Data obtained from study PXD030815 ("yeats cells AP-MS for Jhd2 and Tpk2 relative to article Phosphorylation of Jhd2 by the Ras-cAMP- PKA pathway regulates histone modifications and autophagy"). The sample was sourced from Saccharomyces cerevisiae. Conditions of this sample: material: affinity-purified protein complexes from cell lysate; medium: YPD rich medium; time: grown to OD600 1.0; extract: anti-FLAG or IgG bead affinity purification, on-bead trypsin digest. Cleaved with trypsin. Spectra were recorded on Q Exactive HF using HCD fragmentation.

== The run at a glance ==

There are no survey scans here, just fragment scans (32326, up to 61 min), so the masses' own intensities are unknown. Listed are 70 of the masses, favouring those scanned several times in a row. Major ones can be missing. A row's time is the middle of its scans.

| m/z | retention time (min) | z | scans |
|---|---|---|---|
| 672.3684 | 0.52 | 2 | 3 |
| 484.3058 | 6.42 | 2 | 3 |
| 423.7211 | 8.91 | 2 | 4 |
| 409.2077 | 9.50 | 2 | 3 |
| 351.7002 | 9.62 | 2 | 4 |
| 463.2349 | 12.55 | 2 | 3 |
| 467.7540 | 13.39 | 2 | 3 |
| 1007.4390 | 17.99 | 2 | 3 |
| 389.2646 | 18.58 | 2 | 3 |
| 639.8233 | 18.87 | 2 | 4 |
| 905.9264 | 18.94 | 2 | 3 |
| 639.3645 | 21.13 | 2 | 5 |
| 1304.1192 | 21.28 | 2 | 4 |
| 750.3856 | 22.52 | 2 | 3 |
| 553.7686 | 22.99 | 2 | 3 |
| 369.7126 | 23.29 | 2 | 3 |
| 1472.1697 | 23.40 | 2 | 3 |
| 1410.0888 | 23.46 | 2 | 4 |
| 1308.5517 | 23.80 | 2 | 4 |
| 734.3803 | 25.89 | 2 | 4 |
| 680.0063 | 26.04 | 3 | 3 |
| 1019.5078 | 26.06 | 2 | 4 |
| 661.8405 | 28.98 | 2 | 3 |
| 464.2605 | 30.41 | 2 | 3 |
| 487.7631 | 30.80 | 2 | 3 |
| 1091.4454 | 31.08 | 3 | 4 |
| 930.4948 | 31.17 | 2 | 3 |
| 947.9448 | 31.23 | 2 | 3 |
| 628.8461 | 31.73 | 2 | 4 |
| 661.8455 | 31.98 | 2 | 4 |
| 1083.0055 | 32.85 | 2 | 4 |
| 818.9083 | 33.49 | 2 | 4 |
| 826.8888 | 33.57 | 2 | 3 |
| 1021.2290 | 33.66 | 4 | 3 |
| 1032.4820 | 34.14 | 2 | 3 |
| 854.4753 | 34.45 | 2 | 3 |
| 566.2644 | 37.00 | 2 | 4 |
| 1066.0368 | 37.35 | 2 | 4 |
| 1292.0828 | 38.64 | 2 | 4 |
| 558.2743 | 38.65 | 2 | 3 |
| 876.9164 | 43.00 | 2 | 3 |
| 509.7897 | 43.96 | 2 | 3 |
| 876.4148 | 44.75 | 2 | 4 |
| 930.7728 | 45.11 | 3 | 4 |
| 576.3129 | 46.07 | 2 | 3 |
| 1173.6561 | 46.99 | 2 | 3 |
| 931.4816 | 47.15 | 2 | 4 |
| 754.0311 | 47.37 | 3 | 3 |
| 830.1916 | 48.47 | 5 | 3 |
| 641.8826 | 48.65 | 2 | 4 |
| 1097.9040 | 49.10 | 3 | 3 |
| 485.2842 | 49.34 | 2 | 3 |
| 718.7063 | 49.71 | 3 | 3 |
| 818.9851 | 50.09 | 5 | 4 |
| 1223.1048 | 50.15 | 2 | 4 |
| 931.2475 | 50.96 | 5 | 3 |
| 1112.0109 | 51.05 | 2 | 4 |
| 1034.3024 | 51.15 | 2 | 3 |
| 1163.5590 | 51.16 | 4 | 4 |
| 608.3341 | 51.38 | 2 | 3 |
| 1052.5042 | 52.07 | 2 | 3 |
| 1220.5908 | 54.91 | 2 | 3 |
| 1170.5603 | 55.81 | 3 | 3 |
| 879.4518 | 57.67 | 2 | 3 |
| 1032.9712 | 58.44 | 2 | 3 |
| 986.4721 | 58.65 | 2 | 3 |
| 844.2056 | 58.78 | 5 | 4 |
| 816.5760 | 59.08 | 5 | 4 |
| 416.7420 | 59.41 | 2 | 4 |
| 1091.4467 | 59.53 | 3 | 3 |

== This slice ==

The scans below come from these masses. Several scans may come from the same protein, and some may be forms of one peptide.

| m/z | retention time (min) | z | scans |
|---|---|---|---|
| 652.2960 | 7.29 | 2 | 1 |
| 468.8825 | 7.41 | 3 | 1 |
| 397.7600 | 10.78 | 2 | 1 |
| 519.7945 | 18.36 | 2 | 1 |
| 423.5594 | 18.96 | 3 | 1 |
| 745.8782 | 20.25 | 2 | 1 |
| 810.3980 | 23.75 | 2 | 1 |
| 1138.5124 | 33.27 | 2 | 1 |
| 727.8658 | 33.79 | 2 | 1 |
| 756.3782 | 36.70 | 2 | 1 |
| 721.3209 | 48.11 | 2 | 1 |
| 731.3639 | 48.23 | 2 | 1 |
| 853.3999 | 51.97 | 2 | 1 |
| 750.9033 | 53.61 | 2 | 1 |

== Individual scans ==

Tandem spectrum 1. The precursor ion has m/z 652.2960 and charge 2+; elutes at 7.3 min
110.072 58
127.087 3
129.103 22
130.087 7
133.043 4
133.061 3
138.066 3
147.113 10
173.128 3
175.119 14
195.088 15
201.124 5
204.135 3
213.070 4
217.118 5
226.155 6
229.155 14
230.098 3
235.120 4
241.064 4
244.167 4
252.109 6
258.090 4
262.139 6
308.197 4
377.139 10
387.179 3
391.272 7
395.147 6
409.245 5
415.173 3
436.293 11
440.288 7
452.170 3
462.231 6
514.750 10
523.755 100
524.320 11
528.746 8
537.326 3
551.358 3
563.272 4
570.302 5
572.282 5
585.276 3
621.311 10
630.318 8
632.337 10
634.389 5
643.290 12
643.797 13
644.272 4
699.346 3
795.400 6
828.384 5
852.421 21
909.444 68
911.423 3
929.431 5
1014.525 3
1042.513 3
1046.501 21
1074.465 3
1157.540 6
Matches:
1. C[+57.0215]PHGGYGIGTER (99%)
From: Asparagine--tRNA ligase, cytoplasmic (DED81, P38707)
Peak assignments: 523.755 (y10²⁺) | 909.444 (y9) | 110.072 (imm(H)) | 1046.501 (y10) | 852.421 (y8) | 195.088 (int HG) | 175.119 (y1) | 643.797 (parent-H2O²⁺ iso1) | 643.290 (parent-H2O²⁺) | 377.139 (b3-H2O) | 514.750 (y10-H2O²⁺) | 632.337 (y6) | 252.109 (int HGG) | 395.147 (b3) | 795.400 (y7) | 462.231 (y4) | 572.282 (y11²⁺) | 133.043 (a1) | 235.120 (int PH) | 258.090 (b2) | 563.272 (y11-H2O²⁺) | 230.098 (a2) | 415.173 (int HGGY) | 452.170 (b4)

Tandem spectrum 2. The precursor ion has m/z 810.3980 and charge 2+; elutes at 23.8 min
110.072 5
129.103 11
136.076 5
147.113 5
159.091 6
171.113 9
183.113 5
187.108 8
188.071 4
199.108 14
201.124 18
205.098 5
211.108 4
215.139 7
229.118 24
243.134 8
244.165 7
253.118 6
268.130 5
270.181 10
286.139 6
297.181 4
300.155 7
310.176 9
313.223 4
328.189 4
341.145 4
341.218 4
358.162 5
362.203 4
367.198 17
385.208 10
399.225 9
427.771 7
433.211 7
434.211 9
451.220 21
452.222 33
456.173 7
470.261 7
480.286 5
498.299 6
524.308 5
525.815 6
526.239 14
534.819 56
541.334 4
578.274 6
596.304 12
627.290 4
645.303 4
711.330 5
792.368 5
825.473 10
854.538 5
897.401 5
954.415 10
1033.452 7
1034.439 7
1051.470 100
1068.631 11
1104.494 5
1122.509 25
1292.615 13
Matches:
1. EVVGLAPGGEDSFTNK (99%)
From: Asparagine--tRNA ligase, cytoplasmic (DED81, P38707)
Peak assignments: 1051.470 (y10) | 1122.509 (y11) | 229.118 (b2) | 201.124 (a2) | 367.198 (b4-H2O) | 526.239 (y10²⁺) | 1292.615 (y13) | 596.304 (y5) | 129.103 (y1-H2O) | 954.415 (y9) | 270.181 (int VGL) | 385.208 (b4) | 171.113 (int GL) | 310.176 (b3-H2O) | 456.173 (int PGGED) | 1034.439 (y10-NH3) | 1033.452 (y10-H2O) | 711.330 (y6) | 1104.494 (y11-H2O) | 480.286 (b5-H2O) | 897.401 (y8) | 147.113 (y1) | 341.145 (int PGGE) | 341.218 (int VGLA) | 328.189 (b3) | 362.203 (y3) | 211.108 (b2-H2O)

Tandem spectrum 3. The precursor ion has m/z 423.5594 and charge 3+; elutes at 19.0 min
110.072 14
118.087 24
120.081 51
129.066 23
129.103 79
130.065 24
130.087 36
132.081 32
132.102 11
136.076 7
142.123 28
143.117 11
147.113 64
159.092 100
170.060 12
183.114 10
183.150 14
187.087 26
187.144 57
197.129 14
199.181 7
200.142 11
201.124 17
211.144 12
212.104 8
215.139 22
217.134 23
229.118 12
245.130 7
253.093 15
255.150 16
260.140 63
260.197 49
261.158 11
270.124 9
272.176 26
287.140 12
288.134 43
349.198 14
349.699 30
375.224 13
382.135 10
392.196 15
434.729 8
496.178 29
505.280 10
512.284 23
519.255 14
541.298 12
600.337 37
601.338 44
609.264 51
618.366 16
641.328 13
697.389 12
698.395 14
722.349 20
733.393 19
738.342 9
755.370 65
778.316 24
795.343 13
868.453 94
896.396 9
Matches:
1. ITWLNEHDIK (99%)
From: Asparagine--tRNA ligase, cytoplasmic (DED81, P38707)
Peak assignments: 159.092 (imm(W)) | 868.453 (y7) | 129.103 (y1-H2O) | 755.370 (y6) | 147.113 (y1) | 187.144 (a2) | 260.197 (y2) | 130.087 (y1-NH3) | 496.178 (int NEHD) | 512.284 (y4) | 215.139 (b2) | 110.072 (imm(H)) | 519.255 (y8-NH3²⁺) | 197.129 (b2-H2O) | 375.224 (y3) | 641.328 (y5) | 382.135 (int EHD) | 738.342 (y6-NH3) | 434.729 (y7²⁺)

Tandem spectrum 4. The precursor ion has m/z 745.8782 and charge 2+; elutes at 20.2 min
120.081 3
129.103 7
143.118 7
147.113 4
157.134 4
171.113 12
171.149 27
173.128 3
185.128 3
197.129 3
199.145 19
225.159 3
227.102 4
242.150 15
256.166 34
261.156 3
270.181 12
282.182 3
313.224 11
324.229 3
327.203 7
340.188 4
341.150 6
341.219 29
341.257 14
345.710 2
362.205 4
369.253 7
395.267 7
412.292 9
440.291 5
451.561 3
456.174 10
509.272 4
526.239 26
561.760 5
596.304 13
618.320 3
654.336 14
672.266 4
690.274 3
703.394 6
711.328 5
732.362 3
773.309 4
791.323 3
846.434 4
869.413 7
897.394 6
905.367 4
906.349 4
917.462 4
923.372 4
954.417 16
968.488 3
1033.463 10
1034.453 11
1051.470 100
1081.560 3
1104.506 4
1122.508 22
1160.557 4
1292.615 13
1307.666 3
Compared with scan 2, this peptide measures about 129.04 Da lighter. The peaks in common include that scan's y5, y6, y8, y9, y10, y10²⁺, y11 and y13. Moved by the same mass: that scan's b3 to 199.145 (b2 here), b4 to 256.166 (b3 here).
Matches:
1. VVGLAPGGEDSFTNK (99%)
From: Asparagine--tRNA ligase, cytoplasmic (DED81, P38707)
Peak assignments: 1051.470 (y10) | 256.166 (b3) | 341.219 (int VGLA) | 171.149 (a2) | 526.239 (y10²⁺) | 1122.508 (y11) | 199.145 (b2) | 954.417 (y9) | 242.150 (int GLA) | 341.257 (a4) | 596.304 (y5) | 1292.615 (y13) | 171.113 (int GL) | 270.181 (int VGL) | 1034.453 (y10-NH3) | 1033.463 (y10-H2O) | 456.174 (int PGGED) | 412.292 (a5) | 143.118 (int GL-CO) | 129.103 (y1-H2O) | 369.253 (b4) | 897.394 (y8) | 711.328 (y6) | 561.760 (y11²⁺) | 440.291 (b5) | 147.113 (y1) | 1104.506 (y11-H2O) | 157.134 (int LA-CO) | 509.272 (y4) | 362.205 (y3) | 282.182 (int LAP) | 261.156 (y2) | 120.081 (imm(F)) | 185.128 (int LA)

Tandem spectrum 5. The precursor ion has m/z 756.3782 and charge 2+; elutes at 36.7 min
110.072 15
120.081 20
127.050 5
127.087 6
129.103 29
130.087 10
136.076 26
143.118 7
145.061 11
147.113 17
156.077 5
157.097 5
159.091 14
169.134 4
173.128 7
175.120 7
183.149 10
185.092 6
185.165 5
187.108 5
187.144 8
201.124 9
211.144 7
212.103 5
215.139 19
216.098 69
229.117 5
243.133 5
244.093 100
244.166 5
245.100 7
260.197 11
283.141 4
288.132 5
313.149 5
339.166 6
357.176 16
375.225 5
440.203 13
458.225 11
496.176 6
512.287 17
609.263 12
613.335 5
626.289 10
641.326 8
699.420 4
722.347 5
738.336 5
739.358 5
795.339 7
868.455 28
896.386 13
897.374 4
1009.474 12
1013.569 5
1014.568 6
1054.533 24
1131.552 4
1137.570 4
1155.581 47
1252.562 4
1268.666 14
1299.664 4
Matches:
1. [+57.0215]-DAITWLNEHDIK (45%)
2. D[+57.0215]AITWLNEHDIK (25%)
Positional isomers that this scan does not fully resolve.
From: Asparagine--tRNA ligase, cytoplasmic (DED81, P38707), if the peptide is right
Peak assignments for the first candidate: 244.093 (b2) | 216.098 (a2) | 1155.581 (y9) | 129.103 (y1-H2O) | 868.455 (y7) | 1054.533 (y8) | 215.139 (int IT) | 512.287 (y4) | 147.113 (y1) | 357.176 (b3) | 110.072 (imm(H)) | 1268.666 (y10) | 159.091 (imm(W)) | 260.197 (y2) | 458.225 (b4) | 145.061 (a1) | 626.289 (b5-H2O) | 130.087 (y1-NH3) | 201.124 (int DI-CO) | 641.326 (y5) | 187.144 (int IT-CO) | 496.176 (int NEHD) | 339.166 (b3-H2O) | 738.336 (y6-NH3) | 229.117 (int DI) | 288.132 (int TW) | 375.225 (y3) | 1137.570 (y9-H2O) | 1252.562 (b10)

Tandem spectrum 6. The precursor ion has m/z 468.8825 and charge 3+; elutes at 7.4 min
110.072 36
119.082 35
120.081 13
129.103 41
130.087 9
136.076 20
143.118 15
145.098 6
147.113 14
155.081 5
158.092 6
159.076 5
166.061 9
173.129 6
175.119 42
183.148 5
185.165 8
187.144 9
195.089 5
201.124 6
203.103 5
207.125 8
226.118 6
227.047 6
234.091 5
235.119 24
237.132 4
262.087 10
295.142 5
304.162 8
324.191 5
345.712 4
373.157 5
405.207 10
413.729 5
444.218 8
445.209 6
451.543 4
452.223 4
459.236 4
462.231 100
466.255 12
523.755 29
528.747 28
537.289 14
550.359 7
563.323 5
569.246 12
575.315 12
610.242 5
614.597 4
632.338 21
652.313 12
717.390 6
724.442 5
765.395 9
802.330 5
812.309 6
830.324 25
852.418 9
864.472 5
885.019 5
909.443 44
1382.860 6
Compared with scan 1, the neutral mass is about 101.05 Da heavier. Recurring here: scan 1's y1, y4, y6, y8, y9 and y10²⁺.
Matches:
1. TC[+57.0215]PHGGYGIGTER (99%)
From: Asparagine--tRNA ligase, cytoplasmic (DED81, P38707)
Peak assignments: 462.231 (y4) | 909.443 (y9) | 175.119 (y1) | 110.072 (imm(H)) | 523.755 (y10²⁺) | 830.324 (b8) | 235.119 (int PH) | 632.338 (y6) | 136.076 (imm(Y)) | 569.246 (int PHGGYG) | 575.315 (y5) | 262.087 (b2) | 405.207 (y3) | 852.418 (y8) | 207.125 (int PH-CO) | 444.218 (y4-H2O) | 304.162 (y2) | 445.209 (y4-NH3) | 812.309 (b8-H2O) | 158.092 (y1-NH3) | 195.089 (int HG) | 159.076 (int GT) | 802.330 (a8) | 610.242 (b6) | 234.091 (a2)

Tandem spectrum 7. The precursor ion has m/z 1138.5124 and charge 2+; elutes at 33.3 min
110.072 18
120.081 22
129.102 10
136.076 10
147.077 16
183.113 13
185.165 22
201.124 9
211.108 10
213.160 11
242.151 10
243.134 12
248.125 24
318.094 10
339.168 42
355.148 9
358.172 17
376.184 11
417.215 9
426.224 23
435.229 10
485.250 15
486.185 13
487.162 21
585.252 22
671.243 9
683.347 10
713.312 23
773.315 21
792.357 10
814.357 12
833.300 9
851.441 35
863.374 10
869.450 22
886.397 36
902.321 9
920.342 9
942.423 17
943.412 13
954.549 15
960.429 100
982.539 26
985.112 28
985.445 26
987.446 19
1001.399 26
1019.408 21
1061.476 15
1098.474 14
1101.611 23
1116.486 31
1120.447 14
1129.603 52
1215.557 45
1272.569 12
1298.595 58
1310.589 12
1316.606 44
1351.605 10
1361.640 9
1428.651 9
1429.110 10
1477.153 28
Matches:
1. VYDEEHLTEVTPPC[+57.0215]MVQTQ (99%)
From: Asparagine--tRNA ligase, cytoplasmic (DED81, P38707)
Peak assignments: 960.429 (y8) | 1298.595 (b11-H2O) | 1215.557 (b10) | 1316.606 (b11) | 886.397 (b7) | 1116.486 (b9) | 248.125 (y2) | 713.312 (int PPC[+57.0215]MVQ) | 585.252 (int PPC[+57.0215]MV) | 773.315 (b6) | 987.446 (b8) | 110.072 (imm(H)) | 358.172 (y3-H2O) | 942.423 (y8-H2O) | 147.077 (y1) | 1061.476 (y9) | 1098.474 (b9-H2O) | 183.113 (int VT-H2O) | 486.185 (int PPC[+57.0215]M) | 943.412 (y8-NH3) | 1272.569 (y11-NH3) | 376.184 (y3) | 863.374 (y7) | 136.076 (imm(Y)) | 201.124 (int VT)

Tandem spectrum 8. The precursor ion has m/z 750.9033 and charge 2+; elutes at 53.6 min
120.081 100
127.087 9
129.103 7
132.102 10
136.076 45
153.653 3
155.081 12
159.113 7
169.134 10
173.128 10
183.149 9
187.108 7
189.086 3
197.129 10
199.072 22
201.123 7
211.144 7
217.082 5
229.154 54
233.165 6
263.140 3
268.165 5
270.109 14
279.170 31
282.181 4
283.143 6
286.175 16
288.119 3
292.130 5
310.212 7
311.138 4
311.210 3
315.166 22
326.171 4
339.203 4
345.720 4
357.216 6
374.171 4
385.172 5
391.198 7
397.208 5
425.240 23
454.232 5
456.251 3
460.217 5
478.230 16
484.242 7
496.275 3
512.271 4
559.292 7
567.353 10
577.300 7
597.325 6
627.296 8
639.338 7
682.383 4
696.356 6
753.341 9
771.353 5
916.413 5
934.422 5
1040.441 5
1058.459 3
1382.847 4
Matches:
1. SVQYVLEDPIAGPL (99%)
From: Asparagine--tRNA ligase, cytoplasmic (DED81, P38707)
Peak assignments: 229.154 (y2) | 136.076 (imm(Y)) | 315.166 (b3) | 478.230 (b4) | 286.175 (y3) | 567.353 (y6) | 132.102 (y1) | 577.300 (b5) | 187.108 (b2) | 391.198 (int VQY) | 211.144 (y2-H2O) | 559.292 (b5-H2O) | 159.113 (a2) | 357.216 (y4) | 397.208 (int DPIA) | 460.217 (b4-H2O) | 268.165 (y3-H2O) | 682.383 (y7) | 282.181 (int PIA) | 326.171 (int DPI) | 339.203 (y4-H2O)

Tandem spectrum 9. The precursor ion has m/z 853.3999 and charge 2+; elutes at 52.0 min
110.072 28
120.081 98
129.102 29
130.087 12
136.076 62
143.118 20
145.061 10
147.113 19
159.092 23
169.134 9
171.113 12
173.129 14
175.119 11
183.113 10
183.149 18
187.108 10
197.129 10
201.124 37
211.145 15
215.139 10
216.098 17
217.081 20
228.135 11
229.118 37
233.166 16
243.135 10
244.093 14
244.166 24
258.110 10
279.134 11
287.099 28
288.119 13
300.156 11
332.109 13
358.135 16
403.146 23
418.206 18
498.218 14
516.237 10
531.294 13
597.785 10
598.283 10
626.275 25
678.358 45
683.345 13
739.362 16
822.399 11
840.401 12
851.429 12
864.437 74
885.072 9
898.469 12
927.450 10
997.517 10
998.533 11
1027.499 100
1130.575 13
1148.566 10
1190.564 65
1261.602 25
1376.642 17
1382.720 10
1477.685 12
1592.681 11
Matches:
1. IDTDAYYWFIDQR (99%)
From: Asparagine--tRNA ligase, cytoplasmic (DED81, P38707)
Peak assignments: 1027.499 (y7) | 120.081 (imm(F)) | 864.437 (y6) | 1190.564 (y8) | 136.076 (imm(Y)) | 678.358 (y5) | 201.124 (a2) | 229.118 (b2) | 1261.602 (y9) | 159.092 (imm(W)) | 403.146 (int DTDA) | 217.081 (int DT) | 418.206 (y3) | 1376.642 (y10) | 216.098 (int DQ-CO) | 498.218 (b5-H2O) | 244.093 (int DQ) | 531.294 (y4) | 288.119 (int TDA) | 332.109 (int DTD) | 1477.685 (y11) | 175.119 (y1) | 516.237 (b5)

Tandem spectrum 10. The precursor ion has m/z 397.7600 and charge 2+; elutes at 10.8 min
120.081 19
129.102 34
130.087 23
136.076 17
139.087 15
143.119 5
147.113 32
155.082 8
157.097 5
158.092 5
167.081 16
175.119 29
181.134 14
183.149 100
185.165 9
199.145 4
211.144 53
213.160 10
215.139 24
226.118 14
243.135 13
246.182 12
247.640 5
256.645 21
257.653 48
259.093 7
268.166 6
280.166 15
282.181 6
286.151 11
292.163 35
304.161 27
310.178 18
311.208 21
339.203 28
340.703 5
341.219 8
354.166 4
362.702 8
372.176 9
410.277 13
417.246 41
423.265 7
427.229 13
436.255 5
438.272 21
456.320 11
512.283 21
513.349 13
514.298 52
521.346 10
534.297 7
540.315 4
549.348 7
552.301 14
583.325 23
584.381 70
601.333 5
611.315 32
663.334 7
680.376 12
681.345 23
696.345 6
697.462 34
Matches:
1. PIAGPLVK (99%)
From: Asparagine--tRNA ligase, cytoplasmic (DED81, P38707)
Peak assignments: 183.149 (a2) | 584.381 (y6) | 211.144 (b2) | 697.462 (y7) | 129.102 (y1-H2O) | 147.113 (y1) | 339.203 (b4) | 130.087 (y1-NH3) | 311.208 (a4) | 226.118 (int AGP) | 513.349 (y5) | 246.182 (y2) | 456.320 (y4) | 521.346 (a6) | 549.348 (b6) | 268.166 (int GPL) | 282.181 (b3) | 436.255 (b5)

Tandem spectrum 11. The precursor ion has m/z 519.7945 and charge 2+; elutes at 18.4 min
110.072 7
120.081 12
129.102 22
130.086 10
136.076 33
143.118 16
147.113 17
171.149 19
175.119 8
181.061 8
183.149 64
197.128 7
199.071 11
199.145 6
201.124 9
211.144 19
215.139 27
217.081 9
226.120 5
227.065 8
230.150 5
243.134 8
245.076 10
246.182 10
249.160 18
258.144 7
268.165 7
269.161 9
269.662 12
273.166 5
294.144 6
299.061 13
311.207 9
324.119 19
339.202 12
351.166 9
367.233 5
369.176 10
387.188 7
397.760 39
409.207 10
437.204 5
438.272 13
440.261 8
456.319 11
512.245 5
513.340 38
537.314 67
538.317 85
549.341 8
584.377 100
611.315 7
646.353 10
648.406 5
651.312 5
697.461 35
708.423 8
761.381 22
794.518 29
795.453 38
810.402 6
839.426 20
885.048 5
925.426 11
Compared with scan 10, this peptide measures about 244.07 Da heavier. Shared peaks include that scan's y1, y2, y4, y5, y6 and y7.
Matches:
1. EDPIAGPLVK (99%)
From: Asparagine--tRNA ligase, cytoplasmic (DED81, P38707)
Peak assignments: 584.377 (y6) | 397.760 (y8²⁺) | 513.340 (y5) | 697.461 (y7) | 794.518 (y8) | 129.102 (y1-H2O) | 324.119 (b3-H2O) | 147.113 (y1) | 339.202 (int PIAG) | 456.319 (y4) | 245.076 (b2) | 130.086 (y1-NH3) | 246.182 (y2) | 217.081 (a2) | 227.065 (b2-H2O) | 549.341 (int PIAGPL) | 268.165 (int GPL) | 226.120 (int AGP) | 367.233 (int GPLV) | 437.204 (b4-H2O)

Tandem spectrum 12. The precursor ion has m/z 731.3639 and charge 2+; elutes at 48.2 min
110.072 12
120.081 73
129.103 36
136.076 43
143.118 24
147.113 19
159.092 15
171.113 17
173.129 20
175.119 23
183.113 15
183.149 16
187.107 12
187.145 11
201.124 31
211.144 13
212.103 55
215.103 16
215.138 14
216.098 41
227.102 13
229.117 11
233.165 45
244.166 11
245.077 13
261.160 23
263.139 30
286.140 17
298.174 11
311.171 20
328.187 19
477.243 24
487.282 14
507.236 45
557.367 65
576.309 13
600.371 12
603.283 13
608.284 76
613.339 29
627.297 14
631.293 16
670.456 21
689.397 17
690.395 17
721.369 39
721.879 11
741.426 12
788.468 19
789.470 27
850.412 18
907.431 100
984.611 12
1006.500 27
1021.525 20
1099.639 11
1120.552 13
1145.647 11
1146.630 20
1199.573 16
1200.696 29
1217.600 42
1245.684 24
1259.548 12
Matches:
1. LMPNVGEITGGSMR (99%)
From: Asparagine--tRNA ligase, cytoplasmic (DED81, P38707)
Peak assignments: 907.431 (y9) | 608.284 (y6) | 507.236 (y5) | 1217.600 (y12) | 216.098 (int TGG) | 721.369 (y7) | 1006.500 (y10) | 175.119 (y1) | 311.171 (int PNV) | 850.412 (y8) | 286.140 (int VGE) | 1120.552 (y11)

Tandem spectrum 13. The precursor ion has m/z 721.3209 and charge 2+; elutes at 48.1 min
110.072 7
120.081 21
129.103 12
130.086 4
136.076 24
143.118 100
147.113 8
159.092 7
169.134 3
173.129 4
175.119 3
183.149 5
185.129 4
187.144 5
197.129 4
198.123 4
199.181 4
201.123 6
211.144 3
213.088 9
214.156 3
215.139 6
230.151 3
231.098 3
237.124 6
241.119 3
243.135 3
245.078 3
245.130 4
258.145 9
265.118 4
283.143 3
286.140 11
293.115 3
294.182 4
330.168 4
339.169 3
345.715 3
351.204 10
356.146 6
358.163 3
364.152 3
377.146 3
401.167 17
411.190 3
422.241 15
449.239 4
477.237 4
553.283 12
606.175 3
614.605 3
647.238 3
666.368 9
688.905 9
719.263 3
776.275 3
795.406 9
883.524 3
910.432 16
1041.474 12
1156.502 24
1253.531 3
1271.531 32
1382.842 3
Matches:
1. [+57.0215]-IDDMDELMAGFK (85%)
From: Asparagine--tRNA ligase, cytoplasmic (DED81, P38707)
Peak assignments: 143.118 (a1) | 1271.531 (y11) | 1156.502 (y10) | 120.081 (imm(F)) | 401.167 (b3) | 910.432 (y8) | 422.241 (y4) | 129.103 (y1-H2O) | 1041.474 (y9) | 553.283 (y5) | 286.140 (b2) | 351.204 (y3) | 795.406 (y7) | 666.368 (y6) | 258.145 (a2) | 147.113 (y1) | 215.139 (int EL-CO) | 294.182 (y2) | 130.086 (y1-NH3) | 776.275 (b6) | 243.135 (int EL) | 647.238 (b5) | 1253.531 (y11-H2O) | 358.163 (int DEL) | 245.078 (int DE)

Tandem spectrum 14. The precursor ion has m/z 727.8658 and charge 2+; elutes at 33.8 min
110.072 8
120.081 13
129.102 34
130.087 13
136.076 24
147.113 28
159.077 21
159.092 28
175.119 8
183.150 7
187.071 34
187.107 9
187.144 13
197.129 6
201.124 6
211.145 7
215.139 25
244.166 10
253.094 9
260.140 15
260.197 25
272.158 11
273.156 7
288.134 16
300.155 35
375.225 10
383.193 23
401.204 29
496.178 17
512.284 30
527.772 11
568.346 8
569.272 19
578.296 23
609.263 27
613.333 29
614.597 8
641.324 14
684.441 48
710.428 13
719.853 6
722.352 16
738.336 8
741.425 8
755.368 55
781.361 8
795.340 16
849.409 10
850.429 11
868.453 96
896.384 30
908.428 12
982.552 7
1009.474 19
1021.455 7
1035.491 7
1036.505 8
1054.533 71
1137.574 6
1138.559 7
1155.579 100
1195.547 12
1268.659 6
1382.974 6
Relative to scan 3, the neutral mass is about 186.06 Da heavier. The peaks in common include that scan's y1, y2, y3, y4, y5, y6 and y7. Moved by the same mass, divided by the ion's charge: scan 3's b2 to 401.204 (b4 here), y7²⁺ to 527.772 (y8²⁺ here).
Matches:
1. DAITWLNEHDIK (99%)
From: Asparagine--tRNA ligase, cytoplasmic (DED81, P38707)
Peak assignments: 1155.579 (y9) | 868.453 (y7) | 1054.533 (y8) | 755.368 (y6) | 300.155 (b3) | 187.071 (b2) | 129.102 (y1-H2O) | 512.284 (y4) | 401.204 (b4) | 159.092 (imm(W)) | 147.113 (y1) | 215.139 (int IT) | 260.197 (y2) | 578.296 (y9²⁺) | 383.193 (b4-H2O) | 159.077 (a2) | 569.272 (b5-H2O) | 496.178 (int NEHD) | 288.134 (int TW) | 260.140 (int TW-CO) | 641.324 (y5) | 130.087 (y1-NH3) | 187.144 (int IT-CO) | 1195.547 (b10) | 272.158 (a3) | 527.772 (y8²⁺) | 375.225 (y3) | 253.094 (int HD) | 110.072 (imm(H)) | 738.336 (y6-NH3) | 1138.559 (y9-NH3) | 197.129 (int IT-H2O) | 1268.659 (y10) | 1137.574 (y9-H2O)

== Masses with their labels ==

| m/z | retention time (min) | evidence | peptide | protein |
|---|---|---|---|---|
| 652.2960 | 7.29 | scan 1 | C[+57.0215]PHGGYGIGTER | DED81 |
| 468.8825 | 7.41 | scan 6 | TC[+57.0215]PHGGYGIGTER | DED81 |
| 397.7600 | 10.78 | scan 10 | PIAGPLVK | DED81 |
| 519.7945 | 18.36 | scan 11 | EDPIAGPLVK | DED81 |
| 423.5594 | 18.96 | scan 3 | ITWLNEHDIK | DED81 |
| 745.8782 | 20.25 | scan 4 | VVGLAPGGEDSFTNK | DED81 |
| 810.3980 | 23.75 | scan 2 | EVVGLAPGGEDSFTNK | DED81 |
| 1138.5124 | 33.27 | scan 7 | VYDEEHLTEVTPPC[+57.0215]MVQTQ | DED81 |
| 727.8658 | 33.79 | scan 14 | DAITWLNEHDIK | DED81 |
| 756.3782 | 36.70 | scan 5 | [+57.0215]-DAITWLNEHDIK (only a guess) | DED81, if the peptide is right |
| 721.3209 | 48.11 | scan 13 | [+57.0215]-IDDMDELMAGFK | DED81 |
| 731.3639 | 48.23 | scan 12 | LMPNVGEITGGSMR | DED81 |
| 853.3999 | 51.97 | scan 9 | IDTDAYYWFIDQR | DED81 |
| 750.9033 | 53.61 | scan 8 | SVQYVLEDPIAGPL | DED81 |

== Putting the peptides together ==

- Scans 1, 2, 3, 4, 6, 7, 8, 9, 10, 11, 12, 13 and 14: 13 peptides of Asparagine--tRNA ligase, cytoplasmic (DED81, P38707). These scans cover residues 209-224, 264-282, 366-381, 401-412, 471-496, 500-512 and 516-528 of its 554 residues. Scan 5 may belong here too.